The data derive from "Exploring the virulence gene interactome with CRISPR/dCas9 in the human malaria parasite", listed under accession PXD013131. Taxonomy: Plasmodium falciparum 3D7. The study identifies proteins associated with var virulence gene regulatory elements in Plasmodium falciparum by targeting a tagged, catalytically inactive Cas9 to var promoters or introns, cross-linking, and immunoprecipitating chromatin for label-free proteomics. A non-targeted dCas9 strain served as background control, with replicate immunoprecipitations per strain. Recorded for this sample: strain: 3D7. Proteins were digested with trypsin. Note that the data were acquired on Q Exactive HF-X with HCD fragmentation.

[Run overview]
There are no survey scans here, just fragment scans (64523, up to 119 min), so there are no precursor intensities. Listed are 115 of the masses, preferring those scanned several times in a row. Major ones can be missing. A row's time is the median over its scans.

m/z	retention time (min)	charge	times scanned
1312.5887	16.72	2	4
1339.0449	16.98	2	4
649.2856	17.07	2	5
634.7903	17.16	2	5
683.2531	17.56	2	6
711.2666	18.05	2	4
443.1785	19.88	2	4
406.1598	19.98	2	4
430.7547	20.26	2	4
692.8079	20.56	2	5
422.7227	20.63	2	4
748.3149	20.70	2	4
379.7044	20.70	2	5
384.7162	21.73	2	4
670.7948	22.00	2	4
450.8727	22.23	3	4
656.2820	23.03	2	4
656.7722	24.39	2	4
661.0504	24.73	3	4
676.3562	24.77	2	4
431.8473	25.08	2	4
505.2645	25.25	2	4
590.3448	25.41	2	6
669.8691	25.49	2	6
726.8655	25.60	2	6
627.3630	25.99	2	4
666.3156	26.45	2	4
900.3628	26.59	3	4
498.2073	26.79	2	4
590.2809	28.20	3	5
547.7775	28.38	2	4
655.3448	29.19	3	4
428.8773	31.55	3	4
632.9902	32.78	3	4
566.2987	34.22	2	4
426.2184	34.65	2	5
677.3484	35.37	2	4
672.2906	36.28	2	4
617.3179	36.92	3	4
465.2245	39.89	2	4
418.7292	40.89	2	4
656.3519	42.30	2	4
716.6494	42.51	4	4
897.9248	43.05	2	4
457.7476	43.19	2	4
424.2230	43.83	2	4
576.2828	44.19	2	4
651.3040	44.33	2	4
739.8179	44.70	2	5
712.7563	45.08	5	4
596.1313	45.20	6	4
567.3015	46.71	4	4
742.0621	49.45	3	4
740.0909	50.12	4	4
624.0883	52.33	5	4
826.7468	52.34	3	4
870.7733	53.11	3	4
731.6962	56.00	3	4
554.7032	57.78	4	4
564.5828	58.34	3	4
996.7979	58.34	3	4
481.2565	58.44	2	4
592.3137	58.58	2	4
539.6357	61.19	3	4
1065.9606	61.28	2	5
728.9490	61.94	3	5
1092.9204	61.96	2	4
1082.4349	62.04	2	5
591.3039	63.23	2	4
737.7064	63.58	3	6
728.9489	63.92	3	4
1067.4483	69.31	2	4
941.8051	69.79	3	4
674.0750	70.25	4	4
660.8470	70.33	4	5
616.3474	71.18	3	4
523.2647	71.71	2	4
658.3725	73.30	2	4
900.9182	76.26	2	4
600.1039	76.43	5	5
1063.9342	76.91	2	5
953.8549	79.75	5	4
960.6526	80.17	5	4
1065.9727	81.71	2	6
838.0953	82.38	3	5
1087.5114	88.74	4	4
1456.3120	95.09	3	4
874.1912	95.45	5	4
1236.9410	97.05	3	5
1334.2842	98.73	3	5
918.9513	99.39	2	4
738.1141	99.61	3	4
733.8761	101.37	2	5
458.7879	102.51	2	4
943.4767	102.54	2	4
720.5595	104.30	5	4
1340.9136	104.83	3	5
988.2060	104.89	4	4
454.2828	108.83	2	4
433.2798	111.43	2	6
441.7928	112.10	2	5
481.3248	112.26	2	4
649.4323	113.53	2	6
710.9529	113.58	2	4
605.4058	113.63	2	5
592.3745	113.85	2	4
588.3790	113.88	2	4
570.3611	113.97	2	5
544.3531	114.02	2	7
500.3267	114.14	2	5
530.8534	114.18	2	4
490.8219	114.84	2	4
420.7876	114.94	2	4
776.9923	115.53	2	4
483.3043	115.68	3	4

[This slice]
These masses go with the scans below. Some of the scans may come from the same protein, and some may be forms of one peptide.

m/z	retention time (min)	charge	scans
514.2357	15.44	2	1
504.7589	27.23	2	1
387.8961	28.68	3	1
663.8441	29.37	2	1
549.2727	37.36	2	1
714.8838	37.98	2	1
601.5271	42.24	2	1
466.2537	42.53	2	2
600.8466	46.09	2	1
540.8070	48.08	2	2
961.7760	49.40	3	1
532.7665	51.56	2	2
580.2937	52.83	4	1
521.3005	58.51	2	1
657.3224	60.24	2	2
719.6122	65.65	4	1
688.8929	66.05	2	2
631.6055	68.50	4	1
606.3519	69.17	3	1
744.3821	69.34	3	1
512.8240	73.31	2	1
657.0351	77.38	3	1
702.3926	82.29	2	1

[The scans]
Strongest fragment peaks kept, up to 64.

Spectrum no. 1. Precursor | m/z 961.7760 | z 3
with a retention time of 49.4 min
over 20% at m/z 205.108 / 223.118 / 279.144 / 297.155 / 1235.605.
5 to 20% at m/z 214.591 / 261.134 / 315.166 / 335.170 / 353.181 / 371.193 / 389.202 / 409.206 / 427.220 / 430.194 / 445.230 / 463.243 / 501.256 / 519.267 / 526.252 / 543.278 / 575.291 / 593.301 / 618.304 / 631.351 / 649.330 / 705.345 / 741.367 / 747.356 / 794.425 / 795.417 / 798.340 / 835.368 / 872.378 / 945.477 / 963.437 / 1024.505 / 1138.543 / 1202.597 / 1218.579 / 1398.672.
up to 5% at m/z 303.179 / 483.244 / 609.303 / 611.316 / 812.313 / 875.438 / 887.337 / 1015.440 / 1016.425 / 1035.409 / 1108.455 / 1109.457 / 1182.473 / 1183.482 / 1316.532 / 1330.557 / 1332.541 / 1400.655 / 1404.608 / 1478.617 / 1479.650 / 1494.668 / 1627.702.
Assigned peaks: none
Leading candidate: unassigned

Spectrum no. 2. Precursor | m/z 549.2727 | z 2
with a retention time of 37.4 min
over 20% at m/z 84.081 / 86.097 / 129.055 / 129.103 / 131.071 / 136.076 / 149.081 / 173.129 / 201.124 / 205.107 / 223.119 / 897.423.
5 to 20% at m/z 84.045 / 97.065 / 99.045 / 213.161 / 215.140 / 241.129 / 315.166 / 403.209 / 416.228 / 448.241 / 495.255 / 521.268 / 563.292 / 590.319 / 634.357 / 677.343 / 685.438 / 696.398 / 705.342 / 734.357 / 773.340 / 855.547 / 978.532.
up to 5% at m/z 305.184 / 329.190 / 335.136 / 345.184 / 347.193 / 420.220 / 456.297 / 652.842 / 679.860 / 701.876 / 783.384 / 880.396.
Assigned peaks: Y immonium = 136.076, a2 = 173.129, b2 = 201.124, y3 = 329.190, YGN internal = 335.136, y4 = 416.228, y5 = 563.292, y6 = 677.343, y7 = 734.357, y8-NH3 = 880.396, y8 = 897.423
Leading candidate: TVYGNFSGPR
Assignment confidence: high, 99%
Source protein: Splicing factor 3B subunit 3, putative (PF3D7_1234800, Q8I574)

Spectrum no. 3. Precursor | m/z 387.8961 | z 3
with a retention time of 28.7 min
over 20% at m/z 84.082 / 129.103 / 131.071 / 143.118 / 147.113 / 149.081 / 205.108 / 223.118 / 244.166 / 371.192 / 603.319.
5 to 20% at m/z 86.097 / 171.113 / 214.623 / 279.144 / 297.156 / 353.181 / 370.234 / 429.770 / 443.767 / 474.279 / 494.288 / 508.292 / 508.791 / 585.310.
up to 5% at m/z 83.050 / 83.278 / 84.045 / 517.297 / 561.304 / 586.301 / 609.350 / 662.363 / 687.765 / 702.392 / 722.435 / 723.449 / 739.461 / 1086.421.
Assigned peaks: E-H2O immonium = 84.045, K-NH3 immonium = 84.082, L/I immonium = 86.097, y1-H2O = 129.103, y1 = 147.113, b6²⁺ = 370.234, b7²⁺ = 443.767, b8²⁺ = 508.292, b8²⁺ M+1 = 508.791, y8²⁺ = 517.297, b5-NH3 = 609.350, b6-NH3 = 722.435, b6 = 739.461
Leading candidate: KRVNQIFEK
Assignment confidence: fairly high, 90%
Source protein: non-specific serine/threonine protein kinase (PF3D7_1247500, Q8I4V7)

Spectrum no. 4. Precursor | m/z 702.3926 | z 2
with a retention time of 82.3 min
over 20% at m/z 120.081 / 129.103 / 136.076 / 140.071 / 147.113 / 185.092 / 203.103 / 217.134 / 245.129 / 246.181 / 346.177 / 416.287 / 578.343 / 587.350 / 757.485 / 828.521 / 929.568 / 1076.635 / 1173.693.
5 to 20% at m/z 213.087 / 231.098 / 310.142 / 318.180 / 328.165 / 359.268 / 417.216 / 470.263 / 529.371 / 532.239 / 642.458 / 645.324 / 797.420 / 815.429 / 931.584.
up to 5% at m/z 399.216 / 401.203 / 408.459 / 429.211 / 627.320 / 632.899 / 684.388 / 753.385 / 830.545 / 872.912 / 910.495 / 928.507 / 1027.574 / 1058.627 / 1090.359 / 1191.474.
Assigned peaks: F immonium = 120.081, y1-H2O = 129.103, y1 = 147.113, a2 = 203.103, b2-H2O = 213.087, PF-CO internal = 217.134, b2 = 231.098, PF internal = 245.129, y2 = 246.181, b3-H2O = 310.142, TPF-H2O internal = 328.165, TPF internal = 346.177, y3 = 359.268, TADL internal = 401.203, y4 = 416.287, PFTA internal = 417.216, y5 = 529.371, PFTAD internal = 532.239, y11-H2O²⁺ = 578.343, y11²⁺ = 587.350, y6 = 642.458, PFTADL internal = 645.324, y7 = 757.485, y8 = 828.521, y9 = 929.568, y10-H2O = 1058.627, y10 = 1076.635, y11 = 1173.693
Leading candidate: ETPFTADLIGIVK
Assignment confidence: high, 99%
Source protein: Replication protein A1, small (PF3D7_0904800, Q8I3A1)

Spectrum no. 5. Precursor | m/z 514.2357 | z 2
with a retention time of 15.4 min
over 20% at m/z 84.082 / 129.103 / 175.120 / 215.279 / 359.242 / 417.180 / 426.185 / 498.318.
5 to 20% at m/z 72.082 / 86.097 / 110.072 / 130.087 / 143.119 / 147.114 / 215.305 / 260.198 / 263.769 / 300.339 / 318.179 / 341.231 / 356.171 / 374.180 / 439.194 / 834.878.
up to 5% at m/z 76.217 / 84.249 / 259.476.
Assigned peaks: none
Leading candidate: unknown

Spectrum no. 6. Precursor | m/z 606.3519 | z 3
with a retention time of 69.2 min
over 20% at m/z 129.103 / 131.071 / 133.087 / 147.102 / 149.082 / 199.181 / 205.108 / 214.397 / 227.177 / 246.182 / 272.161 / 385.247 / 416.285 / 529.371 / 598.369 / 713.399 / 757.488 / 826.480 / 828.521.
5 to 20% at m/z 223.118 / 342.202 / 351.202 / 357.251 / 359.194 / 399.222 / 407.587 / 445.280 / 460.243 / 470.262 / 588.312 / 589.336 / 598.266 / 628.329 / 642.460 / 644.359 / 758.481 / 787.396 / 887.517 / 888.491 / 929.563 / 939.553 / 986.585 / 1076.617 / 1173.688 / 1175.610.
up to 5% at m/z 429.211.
Compared with scan 4, this peptide measures about 413.26 Da heavier. The peaks in common include that scan's y4, y5, y6, y7, y8, y9, y10 and y11. Moved by the same mass: that scan's b2 to 644.359 (b6 here).
Assigned peaks: y1-H2O = 129.103, y2 = 246.182, b5²⁺ = 272.161, DLI internal = 342.202, TKE internal = 359.194, DLIG internal = 399.222, y4 = 416.285, TKET internal = 460.243, y5 = 529.371, b11²⁺ = 588.312, y6 = 642.460, b6 = 644.359, y7 = 757.488, y8 = 828.521, b8 = 888.491, y9 = 929.563, y10 = 1076.617, y11 = 1173.688, b11 = 1175.610
Leading candidate: IATKETPFTADLIGIVK
Assignment confidence: high, 99%
Source protein: Replication protein A1, small (PF3D7_0904800, Q8I3A1)

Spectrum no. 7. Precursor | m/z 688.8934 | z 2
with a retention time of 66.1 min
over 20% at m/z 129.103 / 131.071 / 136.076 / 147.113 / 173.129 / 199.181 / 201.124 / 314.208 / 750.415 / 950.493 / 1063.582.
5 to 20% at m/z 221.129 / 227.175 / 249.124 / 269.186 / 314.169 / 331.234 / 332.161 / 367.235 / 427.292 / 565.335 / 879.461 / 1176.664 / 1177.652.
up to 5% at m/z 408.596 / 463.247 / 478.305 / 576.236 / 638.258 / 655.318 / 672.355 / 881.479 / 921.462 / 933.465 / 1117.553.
Assigned peaks: y1-H2O = 129.103, y1 = 147.113, a2 = 173.129, IL-CO internal = 199.181, b2 = 201.124, IL internal = 227.175, IAE internal = 314.169, b3 = 314.208, y3 = 331.234, b4 = 427.292, y4 = 478.305, y5 = 565.335, y7 = 750.415, y8 = 879.461, b9-H2O = 881.479, y9-NH3 = 933.465, y9 = 950.493, y10 = 1063.582, y11 = 1176.664
Leading candidate: SILIAEGQSFAIK
Assignment confidence: high, 99%
Source protein: Stomatin-like protein, putative (PF3D7_0318100, O77376)

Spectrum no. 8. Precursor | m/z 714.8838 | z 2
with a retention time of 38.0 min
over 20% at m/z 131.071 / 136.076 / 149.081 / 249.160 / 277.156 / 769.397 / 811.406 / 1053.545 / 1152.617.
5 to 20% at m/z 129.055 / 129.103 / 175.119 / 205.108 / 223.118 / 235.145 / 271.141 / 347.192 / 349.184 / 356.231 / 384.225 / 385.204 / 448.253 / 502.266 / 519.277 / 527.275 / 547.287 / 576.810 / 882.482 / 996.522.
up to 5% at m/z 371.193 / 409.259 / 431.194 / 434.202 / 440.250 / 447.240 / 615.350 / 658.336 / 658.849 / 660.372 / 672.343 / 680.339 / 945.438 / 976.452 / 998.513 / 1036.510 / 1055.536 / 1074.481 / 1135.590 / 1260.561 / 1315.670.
Assigned peaks: Y immonium = 136.076, y1 = 175.119, a2 = 249.160, VGN internal = 271.141, b2 = 277.156, y3 = 349.184, VGNL internal = 384.225, y7²⁺ = 385.204, YVGN internal = 434.202, y4 = 448.253, y10²⁺ = 527.275, b5 = 547.287, y11²⁺ = 576.810, y12²⁺ = 658.336, b6 = 660.372, y6 = 672.343, y7 = 769.397, y8 = 882.482, y9 = 996.522, y10-NH3 = 1036.510, y10 = 1053.545, y11-NH3 = 1135.590, y11 = 1152.617, y12 = 1315.670
Leading candidate: IYVGNLPSHVSSR
Assignment confidence: high, 99%
Source protein: Serine/arginine-rich splicing factor 1 (PF3D7_0517300, Q8I3T5)

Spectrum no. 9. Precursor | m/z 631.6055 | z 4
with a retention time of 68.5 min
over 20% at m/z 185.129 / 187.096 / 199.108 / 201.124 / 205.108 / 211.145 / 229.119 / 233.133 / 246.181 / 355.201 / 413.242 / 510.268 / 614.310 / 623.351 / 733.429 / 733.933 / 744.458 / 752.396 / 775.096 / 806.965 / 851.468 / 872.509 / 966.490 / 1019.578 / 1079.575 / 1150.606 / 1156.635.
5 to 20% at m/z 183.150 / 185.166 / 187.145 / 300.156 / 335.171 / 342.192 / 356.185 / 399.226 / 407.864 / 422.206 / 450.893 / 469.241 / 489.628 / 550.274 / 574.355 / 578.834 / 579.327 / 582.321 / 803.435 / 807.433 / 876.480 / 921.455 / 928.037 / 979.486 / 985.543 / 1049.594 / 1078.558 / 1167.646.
Assigned peaks: b2 = 201.124, y2 = 246.181, PEKN internal = 469.241, y5 = 574.355, y10²⁺ = 578.834, PEKNI internal = 582.321, y13²⁺ = 733.429, y13²⁺ M+1 = 733.933, y7 = 744.458, y20³⁺ = 775.096, y14²⁺ = 806.965, y8 = 872.509, y16²⁺ = 928.037, y9 = 1019.578, y10 = 1156.635
Leading candidate: VTPEKNIEFPLVHFQAVTQVVK
Assignment confidence: fairly high, 90%
Source protein: Vesicle-associated membrane protein, putative (PF3D7_1439800, Q8IL71)
Another precursor seems to contribute: LALDVEIATYR [z=2] - b2 = 185.129, b4 = 413.242, y4 = 510.268, y5 = 623.351, y6 = 752.396, y8 = 966.490, y9 = 1079.575, y10 = 1150.606

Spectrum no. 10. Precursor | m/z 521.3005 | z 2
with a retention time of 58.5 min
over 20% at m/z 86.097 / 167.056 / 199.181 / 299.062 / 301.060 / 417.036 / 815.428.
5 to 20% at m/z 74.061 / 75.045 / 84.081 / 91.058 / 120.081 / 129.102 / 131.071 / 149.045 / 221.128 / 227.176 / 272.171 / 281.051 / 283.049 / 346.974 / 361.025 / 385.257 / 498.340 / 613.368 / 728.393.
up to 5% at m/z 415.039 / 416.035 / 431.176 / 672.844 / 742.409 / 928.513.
Assigned peaks: L/I immonium = 86.097, a2 = 199.181, b2 = 227.176, y2 = 272.171, y3 = 385.257, ISDD internal = 431.176, y4 = 498.340, y5 = 613.368, y6 = 728.393, y7 = 815.428, y8 = 928.513
Leading candidate: LISDDIIPR
Assignment confidence: high, 99%
Source protein: Splicing factor 3B subunit 3, putative (PF3D7_1234800, Q8I574)

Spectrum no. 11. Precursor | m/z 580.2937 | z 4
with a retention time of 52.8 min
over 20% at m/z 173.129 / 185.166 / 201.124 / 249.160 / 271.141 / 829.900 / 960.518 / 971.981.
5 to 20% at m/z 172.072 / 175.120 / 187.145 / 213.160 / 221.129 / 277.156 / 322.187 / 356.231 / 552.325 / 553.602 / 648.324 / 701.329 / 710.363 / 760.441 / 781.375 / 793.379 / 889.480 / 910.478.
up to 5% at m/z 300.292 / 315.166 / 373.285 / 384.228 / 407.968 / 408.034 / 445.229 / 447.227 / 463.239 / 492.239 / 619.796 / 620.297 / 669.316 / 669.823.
Against scan 8, the neutral mass is about 889.39 Da heavier. Shared peaks include that scan's b2 and y1. Shifted by that mass, divided by the ion's charge: that scan's y7²⁺ to 829.900 (y14²⁺ here), y10²⁺ to 971.981 (y17²⁺ here).
Assigned peaks: y1 = 175.120, a2 = 249.160, VGN internal = 271.141, b2 = 277.156, y2 = 322.187, VGNL internal = 384.228, y12³⁺ = 492.239, y14³⁺ = 553.602, y10²⁺ = 619.796, y10²⁺ M+1 = 620.297, y17³⁺ = 648.324, y11²⁺ = 669.316, y11²⁺ M+1 = 669.823, y13²⁺ = 781.375, y6 = 793.379, y14²⁺ = 829.900, y17²⁺ = 971.981
Leading candidate: IYVGNLPSHVSSRDVENEFR
Assignment confidence: high, 99%
Source protein: Serine/arginine-rich splicing factor 1 (PF3D7_0517300, Q8I3T5)

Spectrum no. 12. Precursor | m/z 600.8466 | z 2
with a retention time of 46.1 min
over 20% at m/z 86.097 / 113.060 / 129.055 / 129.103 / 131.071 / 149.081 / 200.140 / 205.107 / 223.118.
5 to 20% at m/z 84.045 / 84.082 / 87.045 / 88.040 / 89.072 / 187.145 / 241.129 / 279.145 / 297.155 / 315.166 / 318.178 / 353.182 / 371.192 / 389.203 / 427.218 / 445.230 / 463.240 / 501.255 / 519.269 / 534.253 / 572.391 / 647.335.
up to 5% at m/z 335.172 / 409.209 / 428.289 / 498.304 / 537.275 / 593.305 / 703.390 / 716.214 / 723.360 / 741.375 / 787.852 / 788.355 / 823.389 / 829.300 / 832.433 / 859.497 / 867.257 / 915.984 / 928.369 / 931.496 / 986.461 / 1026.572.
Assigned peaks: E-H2O immonium = 84.045, L/I immonium = 86.097, b4 = 498.304, y6 = 703.390, y7 = 832.433, y8 = 931.496, b9 = 1026.572
Leading candidate: LRVEVPFNAR
Assignment confidence: fairly high, 90%
Source protein: Serine/arginine-rich splicing factor 1 (PF3D7_0517300, Q8I3T5)

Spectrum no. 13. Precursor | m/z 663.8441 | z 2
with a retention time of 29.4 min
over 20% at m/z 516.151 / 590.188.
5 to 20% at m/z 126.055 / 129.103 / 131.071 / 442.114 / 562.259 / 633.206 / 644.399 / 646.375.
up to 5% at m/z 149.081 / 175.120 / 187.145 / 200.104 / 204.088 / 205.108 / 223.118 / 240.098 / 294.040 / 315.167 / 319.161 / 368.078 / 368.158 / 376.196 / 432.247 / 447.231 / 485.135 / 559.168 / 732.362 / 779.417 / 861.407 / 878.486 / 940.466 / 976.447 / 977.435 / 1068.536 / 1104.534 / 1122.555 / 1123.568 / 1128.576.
Assigned peaks: none
Leading candidate: no reliable match

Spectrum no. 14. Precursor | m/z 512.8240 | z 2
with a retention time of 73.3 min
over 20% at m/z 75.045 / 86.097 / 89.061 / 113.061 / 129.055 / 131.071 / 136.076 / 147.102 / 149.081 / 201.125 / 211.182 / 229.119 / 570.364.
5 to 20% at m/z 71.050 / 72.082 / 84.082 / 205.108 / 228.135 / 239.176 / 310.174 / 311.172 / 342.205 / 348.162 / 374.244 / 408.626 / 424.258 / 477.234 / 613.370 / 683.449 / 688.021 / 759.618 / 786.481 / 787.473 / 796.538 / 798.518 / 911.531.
Assigned peaks: V immonium = 72.082, K-NH3 immonium = 84.082, L/I immonium = 86.097, a2 = 201.125, NI internal = 228.135, b2 = 229.119, PVN internal = 311.172, b3 = 342.205, y3 = 374.244, LPVN internal = 424.258, y5 = 570.364, y6 = 683.449, y7 = 796.538
Leading candidate: DIILPVNIK
Assignment confidence: high, 99%
Source protein: Stomatin-like protein, putative (PF3D7_0318100, O77376)

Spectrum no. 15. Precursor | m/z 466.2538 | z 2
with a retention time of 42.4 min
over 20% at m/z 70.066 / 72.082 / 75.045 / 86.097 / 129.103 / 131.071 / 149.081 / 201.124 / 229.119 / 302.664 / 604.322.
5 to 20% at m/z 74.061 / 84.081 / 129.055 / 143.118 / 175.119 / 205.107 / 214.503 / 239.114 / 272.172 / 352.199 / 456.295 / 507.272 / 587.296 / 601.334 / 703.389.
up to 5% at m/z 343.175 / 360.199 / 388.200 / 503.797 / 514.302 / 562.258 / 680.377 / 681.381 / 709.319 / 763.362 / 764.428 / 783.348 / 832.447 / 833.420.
Assigned peaks: P immonium = 70.066, V immonium = 72.082, y1 = 175.119, a2 = 201.124, b2 = 229.119, y5²⁺ = 302.664, y3-NH3 = 343.175, y6²⁺ = 352.199, y3 = 360.199, y4 = 507.272, y5-NH3 = 587.296, y5 = 604.322, y6 = 703.389
Leading candidate: VEVPFNAR
Assignment confidence: high, 99%
Source protein: Serine/arginine-rich splicing factor 1 (PF3D7_0517300, Q8I3T5)

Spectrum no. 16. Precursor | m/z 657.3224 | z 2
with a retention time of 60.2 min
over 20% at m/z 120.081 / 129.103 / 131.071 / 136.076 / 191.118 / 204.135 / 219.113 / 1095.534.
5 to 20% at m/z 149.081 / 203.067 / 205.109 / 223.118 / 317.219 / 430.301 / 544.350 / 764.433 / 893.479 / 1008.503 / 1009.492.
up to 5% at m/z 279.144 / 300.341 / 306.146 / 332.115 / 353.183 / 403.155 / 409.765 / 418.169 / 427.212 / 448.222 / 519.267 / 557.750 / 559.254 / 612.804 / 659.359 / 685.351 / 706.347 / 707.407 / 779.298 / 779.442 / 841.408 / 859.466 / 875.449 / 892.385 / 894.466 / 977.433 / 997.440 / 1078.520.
Assigned peaks: F immonium = 120.081, y1-H2O = 129.103, Y immonium = 136.076, a2 = 191.118, SD internal = 203.067, y2 = 204.135, b2 = 219.113, b3 = 306.146, y3 = 317.219, y4 = 430.301, GYNL internal = 448.222, y5 = 544.350, y11-H2O²⁺ = 612.804, y6 = 707.407, y7 = 764.433, y8 = 893.479, y9 = 1008.503, y10 = 1095.534
Leading candidate: AFSDEGYNLLGK
Assignment confidence: high, 99%
Source protein: Replication protein A1, small (PF3D7_0904800, Q8I3A1)

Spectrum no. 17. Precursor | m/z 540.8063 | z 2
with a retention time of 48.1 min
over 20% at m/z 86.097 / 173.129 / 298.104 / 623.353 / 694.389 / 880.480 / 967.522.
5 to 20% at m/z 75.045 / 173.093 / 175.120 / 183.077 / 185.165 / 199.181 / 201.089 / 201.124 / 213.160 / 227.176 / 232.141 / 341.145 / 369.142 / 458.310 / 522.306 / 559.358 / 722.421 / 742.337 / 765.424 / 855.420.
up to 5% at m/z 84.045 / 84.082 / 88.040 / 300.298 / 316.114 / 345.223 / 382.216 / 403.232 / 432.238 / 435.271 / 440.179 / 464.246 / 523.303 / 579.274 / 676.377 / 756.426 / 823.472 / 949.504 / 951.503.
Assigned peaks: L/I immonium = 86.097, a2 = 173.129, y1 = 175.120, LI-CO internal = 199.181, b2 = 201.124, LI internal = 227.176, y2 = 232.141, y3 = 345.223, y7-H2O²⁺ = 403.232, y8-NH3²⁺ = 432.238, y4 = 458.310, y5 = 559.358, y6 = 722.421, y7 = 823.472, y9-H2O = 949.504, y9 = 967.522
Leading candidate: ISGTYTLIGR
Assignment confidence: high, 99%
Source protein: Replication protein A1, small (PF3D7_0904800, Q8I3A1)

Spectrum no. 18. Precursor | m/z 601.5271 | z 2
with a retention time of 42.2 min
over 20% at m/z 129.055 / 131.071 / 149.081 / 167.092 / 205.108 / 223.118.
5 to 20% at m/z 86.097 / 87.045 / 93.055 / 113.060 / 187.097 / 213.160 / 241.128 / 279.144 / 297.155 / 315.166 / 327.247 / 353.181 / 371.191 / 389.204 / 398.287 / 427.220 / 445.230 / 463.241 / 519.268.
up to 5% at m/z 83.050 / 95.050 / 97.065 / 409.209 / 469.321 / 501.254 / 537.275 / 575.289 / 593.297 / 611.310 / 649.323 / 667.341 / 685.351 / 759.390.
Assigned peaks: none
Leading candidate: no reliable match

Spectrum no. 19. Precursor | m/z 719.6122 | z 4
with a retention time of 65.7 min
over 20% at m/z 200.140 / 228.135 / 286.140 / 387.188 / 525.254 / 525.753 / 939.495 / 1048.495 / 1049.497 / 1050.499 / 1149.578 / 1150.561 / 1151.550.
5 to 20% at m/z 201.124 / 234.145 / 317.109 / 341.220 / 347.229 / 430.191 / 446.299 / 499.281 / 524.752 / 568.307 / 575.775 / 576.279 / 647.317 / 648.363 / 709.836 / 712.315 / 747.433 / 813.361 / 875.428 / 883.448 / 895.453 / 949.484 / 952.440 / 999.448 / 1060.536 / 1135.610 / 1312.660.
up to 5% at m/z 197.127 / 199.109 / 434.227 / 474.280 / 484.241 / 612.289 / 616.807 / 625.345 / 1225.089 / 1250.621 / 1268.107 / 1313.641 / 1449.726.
Assigned peaks: a2 = 200.140, b2 = 228.135, y2 = 234.145, SND internal = 317.109, b3 = 341.220, y3 = 347.229, LSND internal = 430.191, y4 = 446.299, b15³⁺ = 576.279, y6 = 648.363, y7 = 747.433, y24³⁺ = 883.448, y16²⁺ = 895.453, y9 = 949.484, y19²⁺ = 1060.536, y11 = 1149.578, y23²⁺ = 1268.107, y12 = 1312.660, y13 = 1449.726
Leading candidate: NILSNDVTQTPDKHYSISDVSDVLSK
Assignment confidence: high, 99%
Source protein: Replication protein A1, small (PF3D7_0904800, Q8I3A1)

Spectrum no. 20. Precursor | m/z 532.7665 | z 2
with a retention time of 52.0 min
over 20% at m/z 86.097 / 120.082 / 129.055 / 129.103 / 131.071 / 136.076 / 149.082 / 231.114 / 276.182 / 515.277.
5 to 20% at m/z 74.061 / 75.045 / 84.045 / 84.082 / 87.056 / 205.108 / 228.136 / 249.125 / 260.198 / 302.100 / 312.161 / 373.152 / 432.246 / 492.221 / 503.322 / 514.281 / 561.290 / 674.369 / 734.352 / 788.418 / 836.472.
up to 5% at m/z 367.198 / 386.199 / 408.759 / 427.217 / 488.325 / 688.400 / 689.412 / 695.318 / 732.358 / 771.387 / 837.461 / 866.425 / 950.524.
Assigned peaks: E-H2O immonium = 84.045, K-NH3 immonium = 84.082, L/I immonium = 86.097, N immonium = 87.056, F immonium = 120.082, y1-H2O = 129.103, a2 = 249.125, y2 = 260.198, EGD internal = 302.100, b3-H2O = 373.152, y7-NH3²⁺ = 386.199, y4 = 432.246, y5 = 561.290, y6 = 674.369, y7-NH3 = 771.387, y7 = 788.418
Leading candidate: EFNLEGDIK
Assignment confidence: high, 99%
Source protein: RNA cytidine acetyltransferase (PF3D7_1020700, Q8IJJ5)

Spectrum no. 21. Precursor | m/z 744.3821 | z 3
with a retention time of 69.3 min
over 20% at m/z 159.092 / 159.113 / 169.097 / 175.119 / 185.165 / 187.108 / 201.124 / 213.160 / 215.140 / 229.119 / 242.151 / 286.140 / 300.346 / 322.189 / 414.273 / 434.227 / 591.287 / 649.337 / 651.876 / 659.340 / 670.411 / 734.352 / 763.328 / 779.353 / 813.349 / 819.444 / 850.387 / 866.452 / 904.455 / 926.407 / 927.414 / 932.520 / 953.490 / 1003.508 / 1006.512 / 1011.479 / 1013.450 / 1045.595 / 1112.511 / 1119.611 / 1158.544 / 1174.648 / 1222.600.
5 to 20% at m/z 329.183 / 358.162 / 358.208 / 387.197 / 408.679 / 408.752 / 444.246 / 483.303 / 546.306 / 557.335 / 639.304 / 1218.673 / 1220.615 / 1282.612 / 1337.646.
Assigned peaks: y1 = 175.119, b2 = 242.151, y2 = 322.189, QIS internal = 329.183, y5 = 591.287, y7 = 779.353, y8 = 850.387, b9 = 1006.512, y9 = 1013.450, y10 = 1112.511, b10 = 1119.611, b11 = 1218.673, y12 = 1282.612
Leading candidate: IQQISEHIGIVYAGMPGDFR
Assignment confidence: high, 99%
Source protein: Proteasome subunit alpha type-2 (PF3D7_0608500, C6KST3)

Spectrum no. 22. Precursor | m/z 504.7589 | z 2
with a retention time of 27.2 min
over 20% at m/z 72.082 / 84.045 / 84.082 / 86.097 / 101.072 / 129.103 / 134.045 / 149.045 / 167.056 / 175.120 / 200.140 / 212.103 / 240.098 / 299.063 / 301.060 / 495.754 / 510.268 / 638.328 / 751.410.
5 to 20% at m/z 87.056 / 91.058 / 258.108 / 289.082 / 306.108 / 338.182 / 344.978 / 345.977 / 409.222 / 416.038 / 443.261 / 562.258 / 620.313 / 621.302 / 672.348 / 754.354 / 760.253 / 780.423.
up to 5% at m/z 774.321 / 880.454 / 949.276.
Assigned peaks: E-H2O immonium = 84.045, L/I immonium = 86.097, a1 = 101.072, y1 = 175.120, b2-H2O = 240.098, b2 = 258.108, y2 = 338.182, y3 = 409.222, precursor-H2O²⁺ = 495.754, y4 = 510.268, y5-H2O = 620.313, y5-NH3 = 621.302, y5 = 638.328, y6 = 751.410, y7 = 880.454
Leading candidate: QEIQTAYR
Assignment confidence: high, 99%
Source protein: DnaJ protein, putative (PF3D7_0919100, Q8I2W2)

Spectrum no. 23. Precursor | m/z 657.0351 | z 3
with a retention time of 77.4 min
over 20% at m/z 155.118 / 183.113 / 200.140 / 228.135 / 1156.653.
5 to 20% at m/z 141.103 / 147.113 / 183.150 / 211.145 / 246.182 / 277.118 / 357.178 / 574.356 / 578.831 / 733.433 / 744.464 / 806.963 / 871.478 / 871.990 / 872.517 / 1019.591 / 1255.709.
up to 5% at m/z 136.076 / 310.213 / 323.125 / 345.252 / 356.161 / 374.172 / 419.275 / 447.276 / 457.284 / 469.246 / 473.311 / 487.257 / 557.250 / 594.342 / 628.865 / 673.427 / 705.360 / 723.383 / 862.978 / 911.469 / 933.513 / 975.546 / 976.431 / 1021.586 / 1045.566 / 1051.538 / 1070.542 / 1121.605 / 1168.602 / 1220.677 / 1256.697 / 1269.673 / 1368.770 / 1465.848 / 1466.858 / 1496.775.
Compared with scan 9, the neutral mass is about 554.31 Da lighter. The peaks in common include scan 9's y5, y7, y8, y9, y10, y10²⁺, y13²⁺ and y14²⁺.
Assigned peaks: y1 = 147.113, PL-CO internal = 183.150, a2 = 200.140, PL internal = 211.145, b2 = 228.135, y2 = 246.182, EF internal = 277.118, PLV internal = 310.213, y3 = 345.252, EFP-H2O internal = 356.161, b3 = 357.178, EFP internal = 374.172, PLVH internal = 447.276, FPLV internal = 457.284, y4 = 473.311, IEFP internal = 487.257, y5 = 574.356, y10²⁺ = 578.831, PLVHF internal = 594.342, y6 = 673.427, y13²⁺ = 733.433, y7 = 744.464, y14²⁺ = 806.963, y15-NH3²⁺ = 862.978, y15²⁺ = 871.478, y8 = 872.517, y9 = 1019.591, y10 = 1156.653, y11 = 1255.709, y13 = 1465.848, y13 M+1 = 1466.858, b13 = 1496.775
Leading candidate: NIEFPLVHFQAVTQVVK
Assignment confidence: high, 99%
Source protein: Vesicle-associated membrane protein, putative (PF3D7_1439800, Q8IL71)

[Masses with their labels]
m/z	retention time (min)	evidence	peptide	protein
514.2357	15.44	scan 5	unknown	-
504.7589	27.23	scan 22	QEIQTAYR	DnaJ protein, putative (Q8I2W2)
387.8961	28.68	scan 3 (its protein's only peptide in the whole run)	KRVNQIFEK	non-specific serine/threonine protein kinase (Q8I4V7) (rests on one peptide)
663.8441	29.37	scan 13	unknown	-
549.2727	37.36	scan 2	TVYGNFSGPR	Splicing factor 3B subunit 3, putative (Q8I574)
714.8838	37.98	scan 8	IYVGNLPSHVSSR	Serine/arginine-rich splicing factor 1 (Q8I3T5)
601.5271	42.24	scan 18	unknown	-
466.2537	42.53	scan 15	VEVPFNAR	Serine/arginine-rich splicing factor 1 (Q8I3T5)
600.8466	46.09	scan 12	LRVEVPFNAR	Serine/arginine-rich splicing factor 1 (Q8I3T5)
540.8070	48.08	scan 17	ISGTYTLIGR	Replication protein A1, small (Q8I3A1)
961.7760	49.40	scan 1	unknown	-
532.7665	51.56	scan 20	EFNLEGDIK	RNA cytidine acetyltransferase (Q8IJJ5)
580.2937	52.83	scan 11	IYVGNLPSHVSSRDVENEFR	Serine/arginine-rich splicing factor 1 (Q8I3T5)
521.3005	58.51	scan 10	LISDDIIPR	Splicing factor 3B subunit 3, putative (Q8I574)
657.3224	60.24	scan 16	AFSDEGYNLLGK	Replication protein A1, small (Q8I3A1)
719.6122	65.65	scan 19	NILSNDVTQTPDKHYSISDVSDVLSK	Replication protein A1, small (Q8I3A1)
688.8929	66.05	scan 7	SILIAEGQSFAIK	Stomatin-like protein, putative (O77376)
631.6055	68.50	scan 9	VTPEKNIEFPLVHFQAVTQVVK	Vesicle-associated membrane protein, putative (Q8IL71)
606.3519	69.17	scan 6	IATKETPFTADLIGIVK	Replication protein A1, small (Q8I3A1)
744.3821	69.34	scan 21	IQQISEHIGIVYAGMPGDFR	Proteasome subunit alpha type-2 (C6KST3)
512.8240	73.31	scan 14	DIILPVNIK	Stomatin-like protein, putative (O77376)
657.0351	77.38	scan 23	NIEFPLVHFQAVTQVVK	Vesicle-associated membrane protein, putative (Q8IL71)
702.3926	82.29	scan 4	ETPFTADLIGIVK	Replication protein A1, small (Q8I3A1)

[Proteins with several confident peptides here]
- Scans 2 and 10: 2 peptides of Splicing factor 3B subunit 3, putative (PF3D7_1234800, Q8I574). These scans cover residues 18-27 and 1136-1144 of its 1329 residues.
- Scans 4, 6, 16, 17 and 19: 5 peptides of Replication protein A1, small (PF3D7_0904800, Q8I3A1). These scans cover residues 132-148, 260-295 and 378-389 of its 484 residues.
- Scans 7 and 14: 2 peptides of Stomatin-like protein, putative (PF3D7_0318100, O77376). These scans cover residues 220-228 and 266-278 of its 374 residues.
- Scans 8, 11, 12 and 15: 4 peptides of Serine/arginine-rich splicing factor 1 (PF3D7_0517300, Q8I3T5). These scans cover residues 10-29 and 76-85 of its 298 residues.
- Scans 9 and 23: 2 peptides of Vesicle-associated membrane protein, putative (PF3D7_1439800, Q8IL71). These scans cover residues 6-27 of its 241 residues.